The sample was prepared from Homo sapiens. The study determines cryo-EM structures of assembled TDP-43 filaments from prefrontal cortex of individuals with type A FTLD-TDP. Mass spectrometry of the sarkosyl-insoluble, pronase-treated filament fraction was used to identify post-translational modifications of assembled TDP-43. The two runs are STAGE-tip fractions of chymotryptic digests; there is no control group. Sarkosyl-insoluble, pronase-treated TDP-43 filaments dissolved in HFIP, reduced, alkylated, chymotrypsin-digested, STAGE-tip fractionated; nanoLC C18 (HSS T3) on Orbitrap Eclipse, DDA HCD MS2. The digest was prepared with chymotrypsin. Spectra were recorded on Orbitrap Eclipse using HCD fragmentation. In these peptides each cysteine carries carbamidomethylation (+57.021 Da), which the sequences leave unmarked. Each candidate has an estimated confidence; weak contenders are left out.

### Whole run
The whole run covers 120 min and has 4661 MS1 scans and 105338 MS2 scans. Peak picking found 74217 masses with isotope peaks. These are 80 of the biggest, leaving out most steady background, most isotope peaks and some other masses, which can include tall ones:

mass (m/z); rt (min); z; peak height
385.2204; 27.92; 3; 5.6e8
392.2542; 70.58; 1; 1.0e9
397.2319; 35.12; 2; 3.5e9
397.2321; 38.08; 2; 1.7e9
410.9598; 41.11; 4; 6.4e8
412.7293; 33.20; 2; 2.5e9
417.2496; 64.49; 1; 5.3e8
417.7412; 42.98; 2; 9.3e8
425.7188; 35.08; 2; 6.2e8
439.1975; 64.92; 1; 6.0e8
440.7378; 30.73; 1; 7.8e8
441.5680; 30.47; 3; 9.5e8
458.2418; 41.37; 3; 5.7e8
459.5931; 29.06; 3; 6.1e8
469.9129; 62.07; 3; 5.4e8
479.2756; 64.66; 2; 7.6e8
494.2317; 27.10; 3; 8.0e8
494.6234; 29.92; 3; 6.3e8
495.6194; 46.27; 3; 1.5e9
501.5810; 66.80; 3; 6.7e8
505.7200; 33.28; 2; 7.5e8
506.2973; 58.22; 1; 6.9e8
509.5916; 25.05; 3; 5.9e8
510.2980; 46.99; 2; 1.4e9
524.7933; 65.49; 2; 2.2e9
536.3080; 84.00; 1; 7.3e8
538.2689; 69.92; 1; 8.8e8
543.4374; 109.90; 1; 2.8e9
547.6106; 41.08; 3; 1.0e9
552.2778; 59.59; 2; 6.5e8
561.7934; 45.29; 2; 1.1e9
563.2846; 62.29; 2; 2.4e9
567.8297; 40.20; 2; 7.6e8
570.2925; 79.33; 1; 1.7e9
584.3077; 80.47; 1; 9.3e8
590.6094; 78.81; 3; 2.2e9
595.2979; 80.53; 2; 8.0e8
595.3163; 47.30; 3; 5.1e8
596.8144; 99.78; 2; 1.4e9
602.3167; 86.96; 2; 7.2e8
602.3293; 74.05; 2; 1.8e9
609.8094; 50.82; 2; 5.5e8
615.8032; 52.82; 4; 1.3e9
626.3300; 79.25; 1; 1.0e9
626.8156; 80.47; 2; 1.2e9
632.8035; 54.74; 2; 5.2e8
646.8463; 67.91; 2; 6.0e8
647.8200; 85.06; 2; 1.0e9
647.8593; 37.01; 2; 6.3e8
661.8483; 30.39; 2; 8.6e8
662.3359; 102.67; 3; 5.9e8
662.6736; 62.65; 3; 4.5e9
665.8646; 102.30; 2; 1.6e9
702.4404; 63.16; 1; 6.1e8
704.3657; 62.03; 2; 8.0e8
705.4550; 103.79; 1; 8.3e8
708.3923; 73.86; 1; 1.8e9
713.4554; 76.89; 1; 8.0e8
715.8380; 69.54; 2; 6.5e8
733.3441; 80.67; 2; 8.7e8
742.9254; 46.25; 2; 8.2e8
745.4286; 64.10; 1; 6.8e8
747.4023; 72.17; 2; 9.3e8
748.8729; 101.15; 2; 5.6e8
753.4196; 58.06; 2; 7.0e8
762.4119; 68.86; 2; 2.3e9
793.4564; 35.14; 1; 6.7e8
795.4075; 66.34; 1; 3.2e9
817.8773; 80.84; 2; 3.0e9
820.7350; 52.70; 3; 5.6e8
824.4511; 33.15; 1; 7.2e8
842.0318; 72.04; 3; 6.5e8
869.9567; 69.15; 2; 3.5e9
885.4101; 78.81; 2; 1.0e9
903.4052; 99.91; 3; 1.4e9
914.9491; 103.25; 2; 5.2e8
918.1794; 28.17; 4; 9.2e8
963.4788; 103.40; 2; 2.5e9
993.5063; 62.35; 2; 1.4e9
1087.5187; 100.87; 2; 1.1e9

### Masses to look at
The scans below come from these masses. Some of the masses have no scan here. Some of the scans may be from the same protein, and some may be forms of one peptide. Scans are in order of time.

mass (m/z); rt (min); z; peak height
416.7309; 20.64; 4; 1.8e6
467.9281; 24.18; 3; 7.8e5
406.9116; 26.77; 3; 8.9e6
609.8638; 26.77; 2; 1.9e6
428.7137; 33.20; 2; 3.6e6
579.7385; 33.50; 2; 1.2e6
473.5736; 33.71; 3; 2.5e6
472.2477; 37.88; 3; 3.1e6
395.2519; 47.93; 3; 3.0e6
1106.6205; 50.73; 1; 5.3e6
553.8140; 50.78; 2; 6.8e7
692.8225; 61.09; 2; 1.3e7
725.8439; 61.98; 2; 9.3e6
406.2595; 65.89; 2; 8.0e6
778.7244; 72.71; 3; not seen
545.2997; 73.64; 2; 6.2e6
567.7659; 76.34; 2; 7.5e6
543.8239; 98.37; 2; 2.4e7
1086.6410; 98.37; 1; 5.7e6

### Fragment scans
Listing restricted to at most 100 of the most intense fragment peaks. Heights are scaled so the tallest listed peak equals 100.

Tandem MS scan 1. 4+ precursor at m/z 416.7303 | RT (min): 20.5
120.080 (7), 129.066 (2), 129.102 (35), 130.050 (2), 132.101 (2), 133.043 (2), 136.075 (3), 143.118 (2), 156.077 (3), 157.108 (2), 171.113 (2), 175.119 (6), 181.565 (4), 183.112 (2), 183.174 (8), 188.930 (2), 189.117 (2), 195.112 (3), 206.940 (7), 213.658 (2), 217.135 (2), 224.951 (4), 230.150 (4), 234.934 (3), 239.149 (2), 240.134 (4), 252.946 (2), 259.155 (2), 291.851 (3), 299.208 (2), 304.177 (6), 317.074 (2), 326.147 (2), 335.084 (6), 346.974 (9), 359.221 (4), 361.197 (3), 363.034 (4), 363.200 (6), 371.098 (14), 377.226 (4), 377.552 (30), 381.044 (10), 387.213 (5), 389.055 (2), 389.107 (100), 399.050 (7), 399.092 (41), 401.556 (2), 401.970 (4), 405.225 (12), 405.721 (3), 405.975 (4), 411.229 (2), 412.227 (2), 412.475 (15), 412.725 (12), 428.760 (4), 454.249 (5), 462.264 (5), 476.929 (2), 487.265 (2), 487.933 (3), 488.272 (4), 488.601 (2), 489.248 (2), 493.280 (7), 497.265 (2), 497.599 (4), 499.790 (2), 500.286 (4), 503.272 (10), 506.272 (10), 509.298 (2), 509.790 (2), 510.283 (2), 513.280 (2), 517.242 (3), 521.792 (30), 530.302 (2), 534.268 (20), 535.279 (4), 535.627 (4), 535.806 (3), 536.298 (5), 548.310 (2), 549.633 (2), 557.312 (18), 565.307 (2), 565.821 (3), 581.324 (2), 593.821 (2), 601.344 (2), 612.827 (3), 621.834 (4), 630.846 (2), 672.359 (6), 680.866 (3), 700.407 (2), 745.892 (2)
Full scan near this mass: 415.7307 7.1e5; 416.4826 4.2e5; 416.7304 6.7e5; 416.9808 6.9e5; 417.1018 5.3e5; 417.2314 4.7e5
Putative IDs:
* RFTEAGERVRVSTR [0.99]
Assignments: 521.79 = y9-NH3^2, 377.55 = y10^3, 534.27 = b4, 557.31 = y10-NH3^2, 412.48 = p-NH3^4, 412.73 = p-NH3^4 isotope, 405.23 = b3, 506.27 = a4, 503.27 = y13^3, 493.28 = y8-NH3^2, 120.08 = immonium F, 175.12 = y1, 304.18 = b2, 363.20 = y3, 672.36 = y12-NH3^2, 462.26 = y4, 454.25 = y12^3, 387.21 = b3-H2O, 359.22 = y6^2, 377.23 = a3, 428.76 = y7-NH3^2, 621.83 = y11-NH3^2, 517.24 = b4-NH3, 291.85 = y7^3, 680.87 = y12^2, 565.82 = y10^2, 601.34 = y5-NH3, 530.30 = y9^2, 497.27 = b13^3, 157.11 = y1-H2O, 745.89 = y13-NH3^2, 700.41 = y6-NH3, 412.23 = p-H2O^4, 401.56 = b10^3

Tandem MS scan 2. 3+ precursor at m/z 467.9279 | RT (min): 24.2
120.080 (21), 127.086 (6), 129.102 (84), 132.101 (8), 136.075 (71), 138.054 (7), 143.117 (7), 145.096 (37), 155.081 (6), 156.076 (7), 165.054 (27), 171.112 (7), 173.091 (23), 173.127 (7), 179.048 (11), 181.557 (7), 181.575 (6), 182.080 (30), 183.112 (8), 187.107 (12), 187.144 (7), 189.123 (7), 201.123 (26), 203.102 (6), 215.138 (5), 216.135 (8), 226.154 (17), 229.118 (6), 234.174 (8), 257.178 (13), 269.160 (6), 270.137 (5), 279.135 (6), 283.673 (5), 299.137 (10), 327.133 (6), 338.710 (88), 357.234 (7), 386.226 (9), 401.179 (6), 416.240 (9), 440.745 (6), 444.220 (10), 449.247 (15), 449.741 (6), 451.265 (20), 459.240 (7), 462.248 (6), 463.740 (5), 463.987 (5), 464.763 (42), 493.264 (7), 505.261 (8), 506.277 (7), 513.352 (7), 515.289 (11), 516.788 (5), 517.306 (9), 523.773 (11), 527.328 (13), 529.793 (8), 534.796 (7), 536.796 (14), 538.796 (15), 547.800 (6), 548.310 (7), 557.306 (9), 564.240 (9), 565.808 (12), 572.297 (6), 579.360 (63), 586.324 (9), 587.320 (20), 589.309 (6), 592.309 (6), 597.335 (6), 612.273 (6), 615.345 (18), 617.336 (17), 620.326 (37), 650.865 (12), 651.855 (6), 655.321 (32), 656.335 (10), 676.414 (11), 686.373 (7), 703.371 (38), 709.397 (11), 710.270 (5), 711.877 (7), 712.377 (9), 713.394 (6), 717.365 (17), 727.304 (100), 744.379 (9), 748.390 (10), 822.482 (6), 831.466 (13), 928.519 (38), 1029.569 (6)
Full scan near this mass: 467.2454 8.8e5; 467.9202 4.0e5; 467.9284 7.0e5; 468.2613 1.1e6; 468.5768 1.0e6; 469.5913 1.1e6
Putative IDs:
* TAVTTPKGETRQL [0.99]
Assignments: 464.76 = y8^2, 703.37 = y6, 928.52 = y8, 145.10 = a2, 173.09 = b2, 615.35 = y11^2, 831.47 = y7, 650.87 = y12^2, 565.81 = y10^2, 515.29 = y9^2, 444.22 = int(GETR), 517.31 = y4, 416.24 = y7^2, 557.31 = y10-NH3^2, 132.10 = y1, 506.28 = y9-H2O^2, 155.08 = b2-H2O, 462.25 = p-NH3^3, 1029.57 = y9

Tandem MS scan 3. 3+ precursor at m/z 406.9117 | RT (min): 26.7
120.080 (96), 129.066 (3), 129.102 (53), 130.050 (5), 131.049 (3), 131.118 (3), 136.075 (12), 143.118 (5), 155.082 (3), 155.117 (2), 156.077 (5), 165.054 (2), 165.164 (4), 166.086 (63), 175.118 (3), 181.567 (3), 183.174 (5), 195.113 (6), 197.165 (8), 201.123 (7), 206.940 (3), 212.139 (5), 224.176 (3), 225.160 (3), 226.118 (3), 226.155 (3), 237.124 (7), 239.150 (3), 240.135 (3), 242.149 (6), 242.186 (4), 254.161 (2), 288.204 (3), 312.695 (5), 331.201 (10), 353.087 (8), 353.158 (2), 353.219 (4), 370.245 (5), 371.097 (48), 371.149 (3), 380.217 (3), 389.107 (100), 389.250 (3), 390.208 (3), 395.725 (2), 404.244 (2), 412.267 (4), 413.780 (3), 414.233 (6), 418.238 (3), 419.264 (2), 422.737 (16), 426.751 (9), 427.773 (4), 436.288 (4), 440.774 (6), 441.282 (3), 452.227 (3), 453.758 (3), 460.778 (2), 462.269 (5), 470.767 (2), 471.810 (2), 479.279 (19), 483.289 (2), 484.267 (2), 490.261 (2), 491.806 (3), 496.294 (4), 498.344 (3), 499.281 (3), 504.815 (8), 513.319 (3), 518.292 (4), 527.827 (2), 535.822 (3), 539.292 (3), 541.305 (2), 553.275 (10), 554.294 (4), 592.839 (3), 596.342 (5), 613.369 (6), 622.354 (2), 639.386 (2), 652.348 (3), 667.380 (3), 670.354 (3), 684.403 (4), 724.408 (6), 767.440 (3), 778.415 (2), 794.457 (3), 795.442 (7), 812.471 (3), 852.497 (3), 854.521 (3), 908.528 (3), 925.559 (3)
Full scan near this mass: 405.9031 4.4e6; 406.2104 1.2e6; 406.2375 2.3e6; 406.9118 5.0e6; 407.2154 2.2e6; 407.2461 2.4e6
Putative IDs:
* KLQKKDLQAF [0.99]
Assignments: 120.08 = immonium F, 166.09 = y1, 237.12 = y2, 370.25 = b3, 242.19 = b2, 427.77 = b7^2, 353.22 = b3-NH3, 491.81 = b8^2, 224.18 = b2-H2O, 225.16 = b2-NH3, 498.34 = b4, 483.29 = b8-NH3^2, 419.26 = b7-NH3^2

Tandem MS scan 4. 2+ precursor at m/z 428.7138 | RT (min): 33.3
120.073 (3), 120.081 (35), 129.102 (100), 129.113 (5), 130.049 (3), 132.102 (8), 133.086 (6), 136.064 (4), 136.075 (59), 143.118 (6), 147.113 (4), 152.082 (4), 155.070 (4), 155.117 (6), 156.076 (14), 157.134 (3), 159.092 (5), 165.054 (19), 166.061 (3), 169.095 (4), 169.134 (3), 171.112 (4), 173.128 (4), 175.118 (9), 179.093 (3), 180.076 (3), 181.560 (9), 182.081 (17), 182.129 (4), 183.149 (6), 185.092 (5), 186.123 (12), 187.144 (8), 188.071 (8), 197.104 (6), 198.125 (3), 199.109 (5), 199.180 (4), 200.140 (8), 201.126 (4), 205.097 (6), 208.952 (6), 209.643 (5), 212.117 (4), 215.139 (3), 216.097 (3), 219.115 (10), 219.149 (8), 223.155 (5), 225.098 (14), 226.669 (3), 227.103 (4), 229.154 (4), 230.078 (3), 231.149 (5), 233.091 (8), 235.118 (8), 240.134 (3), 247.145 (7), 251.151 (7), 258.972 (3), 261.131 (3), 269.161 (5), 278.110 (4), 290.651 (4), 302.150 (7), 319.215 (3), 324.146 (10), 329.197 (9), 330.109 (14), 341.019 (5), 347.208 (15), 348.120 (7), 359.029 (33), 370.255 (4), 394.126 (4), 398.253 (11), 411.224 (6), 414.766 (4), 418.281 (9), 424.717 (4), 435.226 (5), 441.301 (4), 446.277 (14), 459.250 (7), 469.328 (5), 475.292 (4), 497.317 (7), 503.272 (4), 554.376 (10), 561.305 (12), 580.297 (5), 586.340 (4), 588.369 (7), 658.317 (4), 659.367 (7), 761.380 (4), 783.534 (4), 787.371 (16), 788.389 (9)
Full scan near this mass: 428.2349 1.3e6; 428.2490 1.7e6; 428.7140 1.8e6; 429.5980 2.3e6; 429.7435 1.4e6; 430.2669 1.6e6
Putative IDs:
* KAFVDNY [0.98]
Assignments: 136.08 = immonium Y, 120.08 = immonium F, 182.08 = y1, 347.21 = b3, 446.28 = b4, 561.31 = b5, 418.28 = a4, 329.20 = b3-H2O, 200.14 = b2, 658.32 = b6-NH3, 394.13 = y3-NH3, 182.13 = b2-H2O, 319.22 = a3

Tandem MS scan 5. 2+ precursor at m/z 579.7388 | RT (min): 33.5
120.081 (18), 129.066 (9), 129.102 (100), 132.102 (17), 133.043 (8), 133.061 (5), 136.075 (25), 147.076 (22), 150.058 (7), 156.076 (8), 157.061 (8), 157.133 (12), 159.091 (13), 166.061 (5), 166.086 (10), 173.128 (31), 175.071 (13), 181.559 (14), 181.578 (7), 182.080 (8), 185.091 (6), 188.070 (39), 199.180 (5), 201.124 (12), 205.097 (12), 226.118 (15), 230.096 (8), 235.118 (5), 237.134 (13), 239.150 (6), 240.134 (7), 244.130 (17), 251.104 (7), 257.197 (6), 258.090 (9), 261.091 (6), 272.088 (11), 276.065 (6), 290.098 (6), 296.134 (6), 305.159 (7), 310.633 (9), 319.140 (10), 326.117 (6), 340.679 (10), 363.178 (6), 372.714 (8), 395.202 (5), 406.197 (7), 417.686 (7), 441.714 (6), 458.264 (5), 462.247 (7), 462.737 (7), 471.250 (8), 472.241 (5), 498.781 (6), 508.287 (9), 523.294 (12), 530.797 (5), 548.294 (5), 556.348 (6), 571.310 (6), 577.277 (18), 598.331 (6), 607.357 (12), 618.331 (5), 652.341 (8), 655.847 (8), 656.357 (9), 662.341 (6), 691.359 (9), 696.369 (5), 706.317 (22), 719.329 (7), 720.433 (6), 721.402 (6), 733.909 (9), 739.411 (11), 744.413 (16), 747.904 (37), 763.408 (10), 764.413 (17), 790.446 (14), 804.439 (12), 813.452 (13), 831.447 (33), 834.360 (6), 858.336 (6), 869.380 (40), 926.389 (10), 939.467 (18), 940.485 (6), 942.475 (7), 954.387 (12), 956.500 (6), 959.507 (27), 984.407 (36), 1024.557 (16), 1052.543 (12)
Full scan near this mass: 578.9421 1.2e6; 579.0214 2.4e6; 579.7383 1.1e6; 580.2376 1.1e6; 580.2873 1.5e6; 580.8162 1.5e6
Putative IDs:
* SSDYERSEW [0.95]
Assignments: 869.38 = y6, 984.41 = y7, 136.08 = immonium Y, 147.08 = a2, 706.32 = y5, 577.28 = y4, 175.07 = b2, 159.09 = immonium W, 205.10 = y1, 954.39 = b8, 272.09 = b3-H2O, 926.39 = a8, 157.06 = b2-H2O, 290.10 = b3

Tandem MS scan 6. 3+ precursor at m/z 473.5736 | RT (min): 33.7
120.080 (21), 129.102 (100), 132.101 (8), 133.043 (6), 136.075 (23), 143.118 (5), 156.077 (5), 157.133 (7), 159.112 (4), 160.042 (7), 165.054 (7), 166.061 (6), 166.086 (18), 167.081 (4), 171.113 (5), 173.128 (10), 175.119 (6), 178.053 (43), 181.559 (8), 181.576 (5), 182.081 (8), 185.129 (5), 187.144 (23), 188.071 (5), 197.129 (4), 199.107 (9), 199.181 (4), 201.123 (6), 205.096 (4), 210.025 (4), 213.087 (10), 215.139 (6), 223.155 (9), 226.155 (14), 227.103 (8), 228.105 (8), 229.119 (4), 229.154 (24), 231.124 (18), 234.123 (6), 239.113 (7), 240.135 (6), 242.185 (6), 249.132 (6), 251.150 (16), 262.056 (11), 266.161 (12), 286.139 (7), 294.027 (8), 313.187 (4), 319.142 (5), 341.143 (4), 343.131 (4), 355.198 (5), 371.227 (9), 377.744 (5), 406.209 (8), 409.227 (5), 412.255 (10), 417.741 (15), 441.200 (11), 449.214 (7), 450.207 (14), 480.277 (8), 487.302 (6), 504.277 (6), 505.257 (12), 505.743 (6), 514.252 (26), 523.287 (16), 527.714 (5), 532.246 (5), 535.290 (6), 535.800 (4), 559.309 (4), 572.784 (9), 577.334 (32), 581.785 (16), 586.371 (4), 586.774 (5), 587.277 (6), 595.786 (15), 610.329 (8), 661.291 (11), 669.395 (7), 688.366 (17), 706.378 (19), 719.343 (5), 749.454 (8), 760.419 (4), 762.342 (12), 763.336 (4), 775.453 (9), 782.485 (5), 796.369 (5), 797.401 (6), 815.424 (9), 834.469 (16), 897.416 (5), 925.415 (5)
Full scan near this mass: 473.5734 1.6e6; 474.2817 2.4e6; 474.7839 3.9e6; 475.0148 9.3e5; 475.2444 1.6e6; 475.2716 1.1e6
Putative IDs:
* KHTPVDHPDYPL [0.90]
Assignments: 514.25 = b9^2, 229.15 = y2, 136.08 = immonium Y, 595.79 = b10^2, 266.16 = b2, 815.42 = b7, 132.10 = y1, 797.40 = b7-H2O, 587.28 = b10-NH3^2, 249.13 = b2-NH3, 505.74 = b9-NH3^2, 586.77 = b10-H2O^2

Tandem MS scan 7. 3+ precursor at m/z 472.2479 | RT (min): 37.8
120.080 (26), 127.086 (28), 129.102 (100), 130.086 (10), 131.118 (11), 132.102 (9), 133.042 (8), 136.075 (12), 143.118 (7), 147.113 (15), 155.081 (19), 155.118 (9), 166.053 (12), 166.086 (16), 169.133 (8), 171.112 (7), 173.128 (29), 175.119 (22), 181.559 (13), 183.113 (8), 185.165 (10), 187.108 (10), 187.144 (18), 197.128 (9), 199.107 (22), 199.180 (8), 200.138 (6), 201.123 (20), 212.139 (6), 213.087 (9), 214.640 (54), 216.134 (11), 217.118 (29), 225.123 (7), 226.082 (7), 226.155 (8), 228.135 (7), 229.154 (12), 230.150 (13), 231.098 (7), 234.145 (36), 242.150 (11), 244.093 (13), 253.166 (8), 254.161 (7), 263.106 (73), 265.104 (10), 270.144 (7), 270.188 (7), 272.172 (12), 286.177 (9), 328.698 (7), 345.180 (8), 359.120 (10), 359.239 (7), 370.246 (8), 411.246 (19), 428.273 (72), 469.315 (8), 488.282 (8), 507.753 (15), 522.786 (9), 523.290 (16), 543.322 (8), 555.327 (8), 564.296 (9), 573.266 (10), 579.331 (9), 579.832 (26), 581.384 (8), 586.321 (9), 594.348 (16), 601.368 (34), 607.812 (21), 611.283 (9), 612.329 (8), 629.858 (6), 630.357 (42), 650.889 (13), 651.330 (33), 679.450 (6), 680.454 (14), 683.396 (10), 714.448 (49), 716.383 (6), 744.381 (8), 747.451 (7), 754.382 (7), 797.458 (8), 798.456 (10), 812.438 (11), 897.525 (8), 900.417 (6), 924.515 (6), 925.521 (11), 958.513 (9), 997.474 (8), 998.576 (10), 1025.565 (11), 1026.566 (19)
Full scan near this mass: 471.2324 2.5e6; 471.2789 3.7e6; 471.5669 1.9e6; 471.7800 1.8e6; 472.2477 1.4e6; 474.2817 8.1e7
Putative IDs:
* LSSINEDIDPRR [0.99]
Assignments: 428.27 = y3, 214.64 = y3^2, 651.33 = y11^2, 173.13 = a2, 175.12 = y1, 607.81 = y10^2, 201.12 = b2, 411.25 = y3-NH3, 507.75 = y8^2, 359.12 = int(NED), 564.30 = y9^2, 997.47 = y8-NH3, 183.11 = b2-H2O, 328.70 = y5^2, 270.14 = b3-H2O, 754.38 = y6-NH3

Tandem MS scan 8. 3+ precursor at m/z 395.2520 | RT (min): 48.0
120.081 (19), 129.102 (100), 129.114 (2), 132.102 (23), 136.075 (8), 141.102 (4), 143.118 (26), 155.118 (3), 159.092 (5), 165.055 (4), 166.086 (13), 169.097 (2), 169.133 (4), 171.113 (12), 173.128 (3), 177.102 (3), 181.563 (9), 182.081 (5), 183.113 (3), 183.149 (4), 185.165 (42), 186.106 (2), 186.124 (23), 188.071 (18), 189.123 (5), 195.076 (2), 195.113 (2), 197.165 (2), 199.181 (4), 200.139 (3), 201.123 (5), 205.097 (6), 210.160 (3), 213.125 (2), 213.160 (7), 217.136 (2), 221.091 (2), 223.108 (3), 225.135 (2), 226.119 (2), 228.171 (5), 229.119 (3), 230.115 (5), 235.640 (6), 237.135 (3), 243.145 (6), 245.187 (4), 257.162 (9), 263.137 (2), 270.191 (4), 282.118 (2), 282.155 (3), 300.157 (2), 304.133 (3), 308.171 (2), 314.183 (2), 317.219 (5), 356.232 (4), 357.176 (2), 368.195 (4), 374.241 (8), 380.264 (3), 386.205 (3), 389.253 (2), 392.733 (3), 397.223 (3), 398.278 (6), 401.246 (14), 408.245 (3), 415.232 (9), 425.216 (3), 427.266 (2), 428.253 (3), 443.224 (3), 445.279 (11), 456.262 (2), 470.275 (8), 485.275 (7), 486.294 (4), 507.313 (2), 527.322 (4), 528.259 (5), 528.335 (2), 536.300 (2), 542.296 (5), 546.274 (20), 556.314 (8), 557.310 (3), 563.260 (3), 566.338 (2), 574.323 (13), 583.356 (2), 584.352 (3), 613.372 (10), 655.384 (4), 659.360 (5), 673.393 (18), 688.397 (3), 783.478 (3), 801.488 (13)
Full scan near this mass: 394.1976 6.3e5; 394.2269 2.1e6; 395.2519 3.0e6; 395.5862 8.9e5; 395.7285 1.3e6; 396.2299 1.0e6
Putative IDs:
* LVAVKVEAGKGL [0.99]
Assignments: 185.17 = a2, 132.10 = y1, 673.39 = y7, 401.25 = y8^2, 574.32 = y6, 801.49 = y8, 171.11 = y2-H2O, 445.28 = y5, 257.16 = int(AGK), 556.31 = y6-H2O, 374.24 = y4, 213.16 = b2, 398.28 = int(VAVK), 243.15 = int(GKG), 317.22 = y3, 189.12 = y2, 655.38 = y7-H2O, 527.32 = y11-NH3^2, 356.23 = y4-H2O, 486.29 = y10^2, 386.21 = int(EAGK), 783.48 = y8-H2O, 428.25 = y5-NH3, 392.73 = y8-NH3^2, 357.18 = int(VEAG), 314.18 = int(AGKG), 389.25 = p-H2O^3, 300.16 = int(VEA)

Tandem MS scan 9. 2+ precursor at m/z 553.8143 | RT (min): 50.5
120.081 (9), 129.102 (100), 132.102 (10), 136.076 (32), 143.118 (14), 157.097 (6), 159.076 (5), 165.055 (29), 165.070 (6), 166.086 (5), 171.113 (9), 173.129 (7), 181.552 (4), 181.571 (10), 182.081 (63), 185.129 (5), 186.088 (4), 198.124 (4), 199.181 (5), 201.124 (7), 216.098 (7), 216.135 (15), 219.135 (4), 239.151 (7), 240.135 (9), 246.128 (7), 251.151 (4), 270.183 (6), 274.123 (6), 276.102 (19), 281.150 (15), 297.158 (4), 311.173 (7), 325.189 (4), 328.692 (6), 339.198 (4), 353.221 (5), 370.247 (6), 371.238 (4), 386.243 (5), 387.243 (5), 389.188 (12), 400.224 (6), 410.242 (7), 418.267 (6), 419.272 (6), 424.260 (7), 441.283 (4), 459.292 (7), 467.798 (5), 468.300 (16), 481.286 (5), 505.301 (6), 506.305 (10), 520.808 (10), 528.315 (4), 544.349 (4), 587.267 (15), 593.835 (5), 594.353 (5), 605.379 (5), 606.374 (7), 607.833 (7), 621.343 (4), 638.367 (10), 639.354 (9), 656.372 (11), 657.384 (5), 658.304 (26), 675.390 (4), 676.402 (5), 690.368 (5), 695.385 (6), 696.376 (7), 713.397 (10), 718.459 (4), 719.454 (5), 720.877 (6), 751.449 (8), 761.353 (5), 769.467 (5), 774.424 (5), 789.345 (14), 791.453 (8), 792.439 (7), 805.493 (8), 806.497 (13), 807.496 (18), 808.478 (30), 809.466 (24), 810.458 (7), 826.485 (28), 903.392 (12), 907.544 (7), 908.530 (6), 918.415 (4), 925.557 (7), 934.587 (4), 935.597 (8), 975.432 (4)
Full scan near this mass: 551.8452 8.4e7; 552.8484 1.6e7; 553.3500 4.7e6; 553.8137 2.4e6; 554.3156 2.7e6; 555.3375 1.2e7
Putative IDs:
* QKLASQLGVY [0.99]
Assignments: 182.08 = y1, 136.08 = immonium Y, 808.48 = b8-H2O, 826.49 = b8, 809.47 = b8-NH3, 281.15 = y2, 656.37 = b6, 638.37 = b6-H2O, 639.35 = b6-NH3, 240.14 = b2-NH3, 751.45 = b7-H2O, 907.54 = b9-H2O, 239.15 = b2-H2O, 925.56 = b9, 424.26 = b4-NH3, 400.22 = int(LASQ), 908.53 = b9-NH3, 370.25 = b3, 270.18 = int(LGV), 328.69 = b6^2, 769.47 = b7, 353.22 = b3-NH3, 441.28 = b4, 528.32 = b5

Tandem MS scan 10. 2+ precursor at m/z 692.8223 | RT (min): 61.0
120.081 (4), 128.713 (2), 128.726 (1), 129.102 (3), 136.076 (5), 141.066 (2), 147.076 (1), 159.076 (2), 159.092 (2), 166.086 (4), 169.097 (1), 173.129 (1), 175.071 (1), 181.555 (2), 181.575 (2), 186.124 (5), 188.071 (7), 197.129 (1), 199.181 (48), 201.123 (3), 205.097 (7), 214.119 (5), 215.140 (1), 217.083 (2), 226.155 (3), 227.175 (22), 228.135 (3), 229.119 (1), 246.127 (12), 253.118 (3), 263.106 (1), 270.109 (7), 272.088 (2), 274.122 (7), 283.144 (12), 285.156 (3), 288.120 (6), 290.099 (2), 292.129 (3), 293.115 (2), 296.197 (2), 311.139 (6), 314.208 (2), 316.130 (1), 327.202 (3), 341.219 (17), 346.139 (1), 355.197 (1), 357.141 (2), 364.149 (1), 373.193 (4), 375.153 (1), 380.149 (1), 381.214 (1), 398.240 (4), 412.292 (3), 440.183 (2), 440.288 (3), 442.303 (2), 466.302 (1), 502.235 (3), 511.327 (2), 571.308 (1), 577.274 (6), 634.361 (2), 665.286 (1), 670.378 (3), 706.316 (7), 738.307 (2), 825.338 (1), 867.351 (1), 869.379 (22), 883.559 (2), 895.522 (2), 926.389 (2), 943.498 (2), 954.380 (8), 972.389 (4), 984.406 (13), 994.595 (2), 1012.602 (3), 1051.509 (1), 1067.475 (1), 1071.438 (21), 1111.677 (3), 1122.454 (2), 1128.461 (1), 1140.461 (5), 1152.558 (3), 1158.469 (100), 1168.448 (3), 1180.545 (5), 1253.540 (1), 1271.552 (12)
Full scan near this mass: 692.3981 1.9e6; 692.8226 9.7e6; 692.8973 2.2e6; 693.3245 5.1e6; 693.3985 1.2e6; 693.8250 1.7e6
Against scan 5, the neutral mass is about 226.17 Da heavier. Shared peaks include scan 5's y1, y4, y5, y6 and y7. Shifted by that mass: scan 5's b8 to 1180.55 (b10 here).
Putative IDs:
* LLSSDYERSEW [0.99]
Assignments: 1158.47 = y9, 199.18 = a2, 227.18 = b2, 869.38 = y6, 1071.44 = y8, 984.41 = y7, 1271.55 = y10, 205.10 = y1, 706.32 = y5, 577.27 = y4, 1180.55 = b10, 1140.46 = y9-H2O, 136.08 = immonium Y, 201.12 = int(LS), 1152.56 = a10, 314.21 = b3, 293.12 = int(YE), 159.09 = immonium W, 296.20 = b3-H2O, 290.10 = int(SSD), 272.09 = int(SSD-H2O), 217.08 = int(SE), 175.07 = int(SS), 147.08 = int(SS-CO), 316.13 = y2-H2O, 1253.54 = y10-H2O, 1051.51 = b9, 173.13 = int(LS-CO)

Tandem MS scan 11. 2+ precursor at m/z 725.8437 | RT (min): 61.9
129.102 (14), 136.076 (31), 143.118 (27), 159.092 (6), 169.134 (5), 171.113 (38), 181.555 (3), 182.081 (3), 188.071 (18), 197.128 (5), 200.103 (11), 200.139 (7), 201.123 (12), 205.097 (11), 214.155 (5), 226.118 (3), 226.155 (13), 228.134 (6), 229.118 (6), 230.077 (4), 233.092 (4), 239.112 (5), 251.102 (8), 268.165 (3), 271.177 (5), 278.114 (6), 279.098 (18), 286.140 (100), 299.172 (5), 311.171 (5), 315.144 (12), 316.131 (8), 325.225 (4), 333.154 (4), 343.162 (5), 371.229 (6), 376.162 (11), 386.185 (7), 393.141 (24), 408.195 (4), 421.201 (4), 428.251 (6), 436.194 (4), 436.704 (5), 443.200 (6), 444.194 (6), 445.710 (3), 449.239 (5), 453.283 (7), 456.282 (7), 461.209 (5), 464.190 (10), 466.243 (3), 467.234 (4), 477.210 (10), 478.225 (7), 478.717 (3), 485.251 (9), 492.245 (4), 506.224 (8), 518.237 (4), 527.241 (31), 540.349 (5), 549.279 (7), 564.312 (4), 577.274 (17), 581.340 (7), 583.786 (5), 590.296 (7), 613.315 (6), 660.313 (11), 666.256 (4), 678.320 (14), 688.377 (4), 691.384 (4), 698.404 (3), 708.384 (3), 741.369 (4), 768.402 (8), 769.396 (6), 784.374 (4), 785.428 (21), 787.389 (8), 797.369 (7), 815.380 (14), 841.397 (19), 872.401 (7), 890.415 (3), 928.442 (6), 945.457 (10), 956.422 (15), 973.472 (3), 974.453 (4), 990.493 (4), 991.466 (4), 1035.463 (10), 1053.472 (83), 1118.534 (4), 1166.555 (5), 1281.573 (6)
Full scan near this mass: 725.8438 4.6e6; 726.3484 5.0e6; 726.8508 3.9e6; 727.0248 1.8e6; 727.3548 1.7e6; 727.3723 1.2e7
Putative IDs:
* YDNLCPKVQQW [0.99]
Assignments: 136.08 = immonium Y, 393.14 = b3, 785.43 = y6, 279.10 = b2, 315.14 = y2-H2O, 205.10 = y1, 945.46 = y7, 316.13 = y2-NH3, 251.10 = a2, 506.22 = b4, 768.40 = y6-NH3, 159.09 = immonium W, 928.44 = y7-NH3, 444.19 = y3-NH3, 461.21 = y3, 333.15 = y2, 688.38 = y5, 666.26 = b5, 1118.53 = b9

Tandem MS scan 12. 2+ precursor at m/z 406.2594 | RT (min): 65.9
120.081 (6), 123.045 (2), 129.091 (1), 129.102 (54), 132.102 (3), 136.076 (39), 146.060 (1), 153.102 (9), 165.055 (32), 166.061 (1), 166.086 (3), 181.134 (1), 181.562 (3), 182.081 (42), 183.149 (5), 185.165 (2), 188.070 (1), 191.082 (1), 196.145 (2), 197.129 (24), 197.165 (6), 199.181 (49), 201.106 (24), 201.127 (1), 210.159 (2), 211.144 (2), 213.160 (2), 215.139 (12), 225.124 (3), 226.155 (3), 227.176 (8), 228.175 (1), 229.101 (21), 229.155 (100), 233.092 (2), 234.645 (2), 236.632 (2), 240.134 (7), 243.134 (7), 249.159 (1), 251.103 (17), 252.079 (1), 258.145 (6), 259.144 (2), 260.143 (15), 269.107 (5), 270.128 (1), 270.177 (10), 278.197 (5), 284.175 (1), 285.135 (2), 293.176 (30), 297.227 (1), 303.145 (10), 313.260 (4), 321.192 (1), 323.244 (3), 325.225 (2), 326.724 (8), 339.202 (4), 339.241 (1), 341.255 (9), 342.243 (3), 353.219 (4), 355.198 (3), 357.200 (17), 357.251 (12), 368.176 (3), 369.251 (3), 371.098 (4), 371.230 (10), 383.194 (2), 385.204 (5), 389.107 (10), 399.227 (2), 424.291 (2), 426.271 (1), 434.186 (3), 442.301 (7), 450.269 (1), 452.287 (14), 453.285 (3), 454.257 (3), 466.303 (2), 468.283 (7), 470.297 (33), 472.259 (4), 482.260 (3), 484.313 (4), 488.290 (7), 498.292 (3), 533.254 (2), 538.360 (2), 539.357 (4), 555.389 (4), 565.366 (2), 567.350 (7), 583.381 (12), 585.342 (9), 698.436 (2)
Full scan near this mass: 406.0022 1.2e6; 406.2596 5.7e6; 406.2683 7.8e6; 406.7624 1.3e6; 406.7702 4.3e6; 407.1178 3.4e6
Putative IDs:
* LLPMKPL [0.99]
Assignments: 229.16 = y2, 199.18 = a2, 293.18 = y5^2, 357.25 = y3, 585.34 = y5, 227.18 = b2, 488.29 = y4, 132.10 = y1, 211.14 = y2-H2O, 339.24 = y3-H2O

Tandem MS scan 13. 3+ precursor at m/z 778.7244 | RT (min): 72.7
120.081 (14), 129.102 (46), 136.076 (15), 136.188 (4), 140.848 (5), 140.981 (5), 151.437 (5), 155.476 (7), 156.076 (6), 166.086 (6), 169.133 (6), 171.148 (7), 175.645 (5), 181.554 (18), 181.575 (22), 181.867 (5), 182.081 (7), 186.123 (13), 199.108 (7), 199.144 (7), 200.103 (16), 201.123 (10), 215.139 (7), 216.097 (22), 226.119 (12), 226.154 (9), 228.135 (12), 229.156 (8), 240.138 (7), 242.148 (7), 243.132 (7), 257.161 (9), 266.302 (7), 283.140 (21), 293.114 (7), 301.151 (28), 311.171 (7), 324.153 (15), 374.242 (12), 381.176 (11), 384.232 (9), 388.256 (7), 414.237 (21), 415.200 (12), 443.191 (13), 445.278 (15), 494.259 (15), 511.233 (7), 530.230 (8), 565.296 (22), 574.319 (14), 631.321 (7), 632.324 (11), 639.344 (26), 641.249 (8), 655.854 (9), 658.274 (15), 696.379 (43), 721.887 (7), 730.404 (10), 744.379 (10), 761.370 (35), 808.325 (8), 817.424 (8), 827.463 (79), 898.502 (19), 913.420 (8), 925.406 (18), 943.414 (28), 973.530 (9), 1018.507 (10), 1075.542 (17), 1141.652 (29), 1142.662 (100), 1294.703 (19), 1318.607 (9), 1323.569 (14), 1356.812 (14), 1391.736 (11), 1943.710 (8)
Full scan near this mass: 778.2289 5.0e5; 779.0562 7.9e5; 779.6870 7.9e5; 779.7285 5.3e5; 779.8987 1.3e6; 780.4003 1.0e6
Putative IDs:
* SQGGGDGVSPTPPEGLAPGVEAGKGL [0.90]
Assignments: 827.46 = y9, 696.38 = y15^2, 943.41 = b11, 639.34 = y14-NH3^2, 216.10 = b2, 565.30 = int(PPEGLA), 414.24 = y9^2, 898.50 = y10, 1294.70 = y14, 925.41 = b11-H2O, 494.26 = int(PPEGL), 445.28 = y5, 658.27 = b8, 324.15 = int(PPE), 1323.57 = b15, 574.32 = y6, 374.24 = y4, 226.12 = int(APG), 381.18 = int(PPEG), 1391.74 = y15, 730.40 = y8, 257.16 = int(AGK), 641.25 = b8-NH3, 242.15 = int(GLA)

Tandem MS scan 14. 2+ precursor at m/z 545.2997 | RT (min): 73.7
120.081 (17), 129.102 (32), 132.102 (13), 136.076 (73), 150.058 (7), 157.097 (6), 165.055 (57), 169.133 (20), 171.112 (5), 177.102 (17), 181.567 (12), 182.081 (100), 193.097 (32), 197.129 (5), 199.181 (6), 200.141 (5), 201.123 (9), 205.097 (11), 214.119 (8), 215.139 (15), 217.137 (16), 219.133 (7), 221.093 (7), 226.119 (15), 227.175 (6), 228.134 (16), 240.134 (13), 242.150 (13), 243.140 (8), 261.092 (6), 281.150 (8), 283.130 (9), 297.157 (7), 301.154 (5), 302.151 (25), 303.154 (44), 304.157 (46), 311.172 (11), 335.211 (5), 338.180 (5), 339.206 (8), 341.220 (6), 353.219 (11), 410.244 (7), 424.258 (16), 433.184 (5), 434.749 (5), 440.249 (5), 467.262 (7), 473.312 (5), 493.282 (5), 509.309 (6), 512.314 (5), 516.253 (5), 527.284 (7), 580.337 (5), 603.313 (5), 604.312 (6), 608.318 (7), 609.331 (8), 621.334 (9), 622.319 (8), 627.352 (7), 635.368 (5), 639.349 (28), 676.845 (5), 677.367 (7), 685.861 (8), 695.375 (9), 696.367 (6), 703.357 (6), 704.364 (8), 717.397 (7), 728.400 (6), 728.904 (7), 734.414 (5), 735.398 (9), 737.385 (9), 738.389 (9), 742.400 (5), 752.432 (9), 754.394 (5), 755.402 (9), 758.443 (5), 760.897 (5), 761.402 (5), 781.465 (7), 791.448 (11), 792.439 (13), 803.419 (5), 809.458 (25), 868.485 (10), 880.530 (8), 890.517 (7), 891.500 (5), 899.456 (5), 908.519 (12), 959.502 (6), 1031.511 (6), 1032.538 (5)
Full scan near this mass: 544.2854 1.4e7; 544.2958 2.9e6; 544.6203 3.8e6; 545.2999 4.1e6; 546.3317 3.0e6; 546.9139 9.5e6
Compared with scan 9, this peptide measures about 17.03 Da lighter. Recurring here: that scan's y1 and y2. Shifted by that mass: that scan's b3 to 353.22, b4 to 424.26, b6 to 639.35, b7 to 752.43, b8 to 809.46.
Putative IDs:
* (pyro)-QKLASQLGVY [0.99]
Assignments: 182.08 = y1, 136.08 = immonium Y, 639.35 = b6, 809.46 = b8, 424.26 = b4, 240.13 = b2, 908.52 = b9, 311.17 = b6-H2O^2, 353.22 = b3, 791.45 = b8-H2O, 752.43 = b7, 621.33 = b6-H2O, 735.40 = b7-NH3, 737.39 = y7, 281.15 = y2, 880.53 = a9, 622.32 = b6-NH3, 890.52 = b9-H2O, 891.50 = b9-NH3, 493.28 = b5-H2O, 335.21 = b3-H2O, 734.41 = b7-H2O

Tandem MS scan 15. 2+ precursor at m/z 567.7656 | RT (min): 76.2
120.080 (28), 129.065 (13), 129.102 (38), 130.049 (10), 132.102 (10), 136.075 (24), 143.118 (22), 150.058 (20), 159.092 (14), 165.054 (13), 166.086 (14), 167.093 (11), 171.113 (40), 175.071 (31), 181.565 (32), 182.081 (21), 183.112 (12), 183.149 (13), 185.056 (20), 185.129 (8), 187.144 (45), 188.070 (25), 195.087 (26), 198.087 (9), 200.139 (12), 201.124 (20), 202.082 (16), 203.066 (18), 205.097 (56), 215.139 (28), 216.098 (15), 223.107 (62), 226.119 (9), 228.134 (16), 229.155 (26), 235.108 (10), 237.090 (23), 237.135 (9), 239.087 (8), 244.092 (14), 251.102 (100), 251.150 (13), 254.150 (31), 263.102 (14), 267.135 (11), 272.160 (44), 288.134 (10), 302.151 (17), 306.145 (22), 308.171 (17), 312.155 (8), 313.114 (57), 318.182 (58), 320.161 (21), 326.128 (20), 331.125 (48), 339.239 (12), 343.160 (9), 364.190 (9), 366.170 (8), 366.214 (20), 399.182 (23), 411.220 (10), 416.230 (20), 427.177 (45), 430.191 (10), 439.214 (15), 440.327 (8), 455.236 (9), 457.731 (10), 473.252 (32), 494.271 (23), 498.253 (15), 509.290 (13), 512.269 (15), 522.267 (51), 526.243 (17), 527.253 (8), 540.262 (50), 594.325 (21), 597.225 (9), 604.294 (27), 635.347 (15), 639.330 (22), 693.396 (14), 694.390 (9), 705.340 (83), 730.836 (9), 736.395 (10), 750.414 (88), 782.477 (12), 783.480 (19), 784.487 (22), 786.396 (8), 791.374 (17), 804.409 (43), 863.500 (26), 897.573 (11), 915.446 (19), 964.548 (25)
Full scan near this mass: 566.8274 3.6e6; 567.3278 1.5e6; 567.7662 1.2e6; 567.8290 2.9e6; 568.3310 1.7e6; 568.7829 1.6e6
Putative IDs:
* DSQVTMGHLF [0.99]
Assignments: 705.34 = y6, 313.11 = b3-H2O, 331.13 = b3, 427.18 = int(TMGH), 804.41 = y7, 473.25 = y4, 175.07 = a2, 120.08 = immonium F, 604.29 = y5, 185.06 = b2-H2O, 416.23 = y3, 326.13 = int(MGH), 915.45 = y8-NH3, 203.07 = b2, 308.17 = int(GHL), 439.21 = int(MGHL), 166.09 = y1, 457.73 = y8-H2O^2, 430.19 = b4, 786.40 = y7-H2O
Likely interfering peptide: VATLGVEVHPL (2+, m/z 567.83): 132.10 = y1, 171.11 = b2, 229.16 = y2, 272.16 = b3, 366.21 = y3, 594.33 = y5, 693.40 = y6, 750.41 = y7, 863.50 = y8, 964.55 = y9

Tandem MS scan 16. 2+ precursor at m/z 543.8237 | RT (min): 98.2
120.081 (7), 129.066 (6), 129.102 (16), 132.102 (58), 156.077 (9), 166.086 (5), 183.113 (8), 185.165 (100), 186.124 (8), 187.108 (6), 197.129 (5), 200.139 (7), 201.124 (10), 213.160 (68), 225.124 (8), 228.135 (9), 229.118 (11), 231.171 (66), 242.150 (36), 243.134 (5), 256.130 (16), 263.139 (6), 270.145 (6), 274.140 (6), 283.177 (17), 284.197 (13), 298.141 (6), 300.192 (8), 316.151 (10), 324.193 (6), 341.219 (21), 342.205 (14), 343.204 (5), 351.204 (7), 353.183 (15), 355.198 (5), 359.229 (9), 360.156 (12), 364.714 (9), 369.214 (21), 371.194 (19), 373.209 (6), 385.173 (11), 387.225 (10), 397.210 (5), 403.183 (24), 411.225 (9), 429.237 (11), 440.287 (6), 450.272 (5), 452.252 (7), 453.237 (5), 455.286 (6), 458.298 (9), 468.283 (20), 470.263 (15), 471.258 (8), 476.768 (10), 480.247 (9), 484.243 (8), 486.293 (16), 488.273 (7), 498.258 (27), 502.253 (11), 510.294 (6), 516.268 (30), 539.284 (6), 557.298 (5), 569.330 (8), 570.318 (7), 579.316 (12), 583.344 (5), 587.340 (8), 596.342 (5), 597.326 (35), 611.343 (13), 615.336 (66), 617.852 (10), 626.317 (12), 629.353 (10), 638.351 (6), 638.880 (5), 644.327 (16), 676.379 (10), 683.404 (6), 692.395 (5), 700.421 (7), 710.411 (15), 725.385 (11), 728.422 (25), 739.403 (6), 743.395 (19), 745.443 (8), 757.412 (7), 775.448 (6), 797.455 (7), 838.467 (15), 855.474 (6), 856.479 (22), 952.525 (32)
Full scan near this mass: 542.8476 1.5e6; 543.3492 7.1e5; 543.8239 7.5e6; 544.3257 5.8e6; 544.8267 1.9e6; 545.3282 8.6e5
Putative IDs:
* VLSSVELQVL [0.99]
Assignments: 185.17 = a2, 213.16 = b2, 615.34 = b6, 231.17 = y2, 132.10 = y1, 242.15 = int(LQ), 597.33 = b6-H2O, 728.42 = b7, 403.18 = int(SSVE), 856.48 = b8, 341.22 = y3-H2O, 369.21 = b4-H2O, 468.28 = b5-H2O, 371.19 = int(ELQ), 486.29 = b5, 256.13 = int(SSV-H2O), 470.26 = int(VELQ), 353.18 = int(ELQ-H2O), 710.41 = b7-H2O, 838.47 = b8-H2O, 342.21 = y3-NH3, 229.12 = int(VE), 429.24 = int(SVEL), 387.23 = b4, 201.12 = int(LS), 316.15 = int(SVE), 228.14 = int(QV), 458.30 = a5, 359.23 = y3, 183.11 = int(LS-H2O), 225.12 = int(EL-H2O), 587.34 = a6, 300.19 = b3, 200.14 = int(QV-CO), 700.42 = y6, 683.40 = y6-NH3, 298.14 = int(SVE-H2O), 187.11 = int(SV), 274.14 = int(SSV), 455.29 = y4-NH3, 243.13 = int(EL), 583.34 = y5-H2O

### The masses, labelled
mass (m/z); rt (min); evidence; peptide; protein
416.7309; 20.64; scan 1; RFTEAGERVRVSTR; MRPL24
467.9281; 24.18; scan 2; TAVTTPKGETRQL; ABR
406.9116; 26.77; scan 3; KLQKKDLQAF; ABR
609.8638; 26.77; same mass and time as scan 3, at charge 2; KLQKKDLQAF; ABR
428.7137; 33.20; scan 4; KAFVDNY; ABR
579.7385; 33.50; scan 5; SSDYERSEW; ABR
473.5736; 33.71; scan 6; KHTPVDHPDYPL; ABR
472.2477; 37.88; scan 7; LSSINEDIDPRR; ABR
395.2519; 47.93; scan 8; LVAVKVEAGKGL; a variant or close relative of ABR
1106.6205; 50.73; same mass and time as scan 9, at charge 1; QKLASQLGVY; ABR (or a close relative)
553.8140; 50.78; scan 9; QKLASQLGVY; ABR (or a close relative)
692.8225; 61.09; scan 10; LLSSDYERSEW; ABR
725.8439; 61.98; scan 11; YDNLCPKVQQW; ABR
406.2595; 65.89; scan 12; LLPMKPL; ABR (or a close relative)
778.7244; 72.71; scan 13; SQGGGDGVSPTPPEGLAPGVEAGKGL; ABR
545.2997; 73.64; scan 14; (pyro)-QKLASQLGVY; ABR (or a close relative)
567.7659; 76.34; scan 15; DSQVTMGHLF; ABR
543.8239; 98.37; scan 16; VLSSVELQVL; ABR
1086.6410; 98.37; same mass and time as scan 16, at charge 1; VLSSVELQVL; ABR

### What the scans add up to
- Scans 2, 3, 4, 5, 6, 7, 8, 9, 10, 11, 12, 13, 14, 15 and 16: 14 peptides of Active breakpoint cluster region-related protein (ABR, Q12979) or of its close relatives.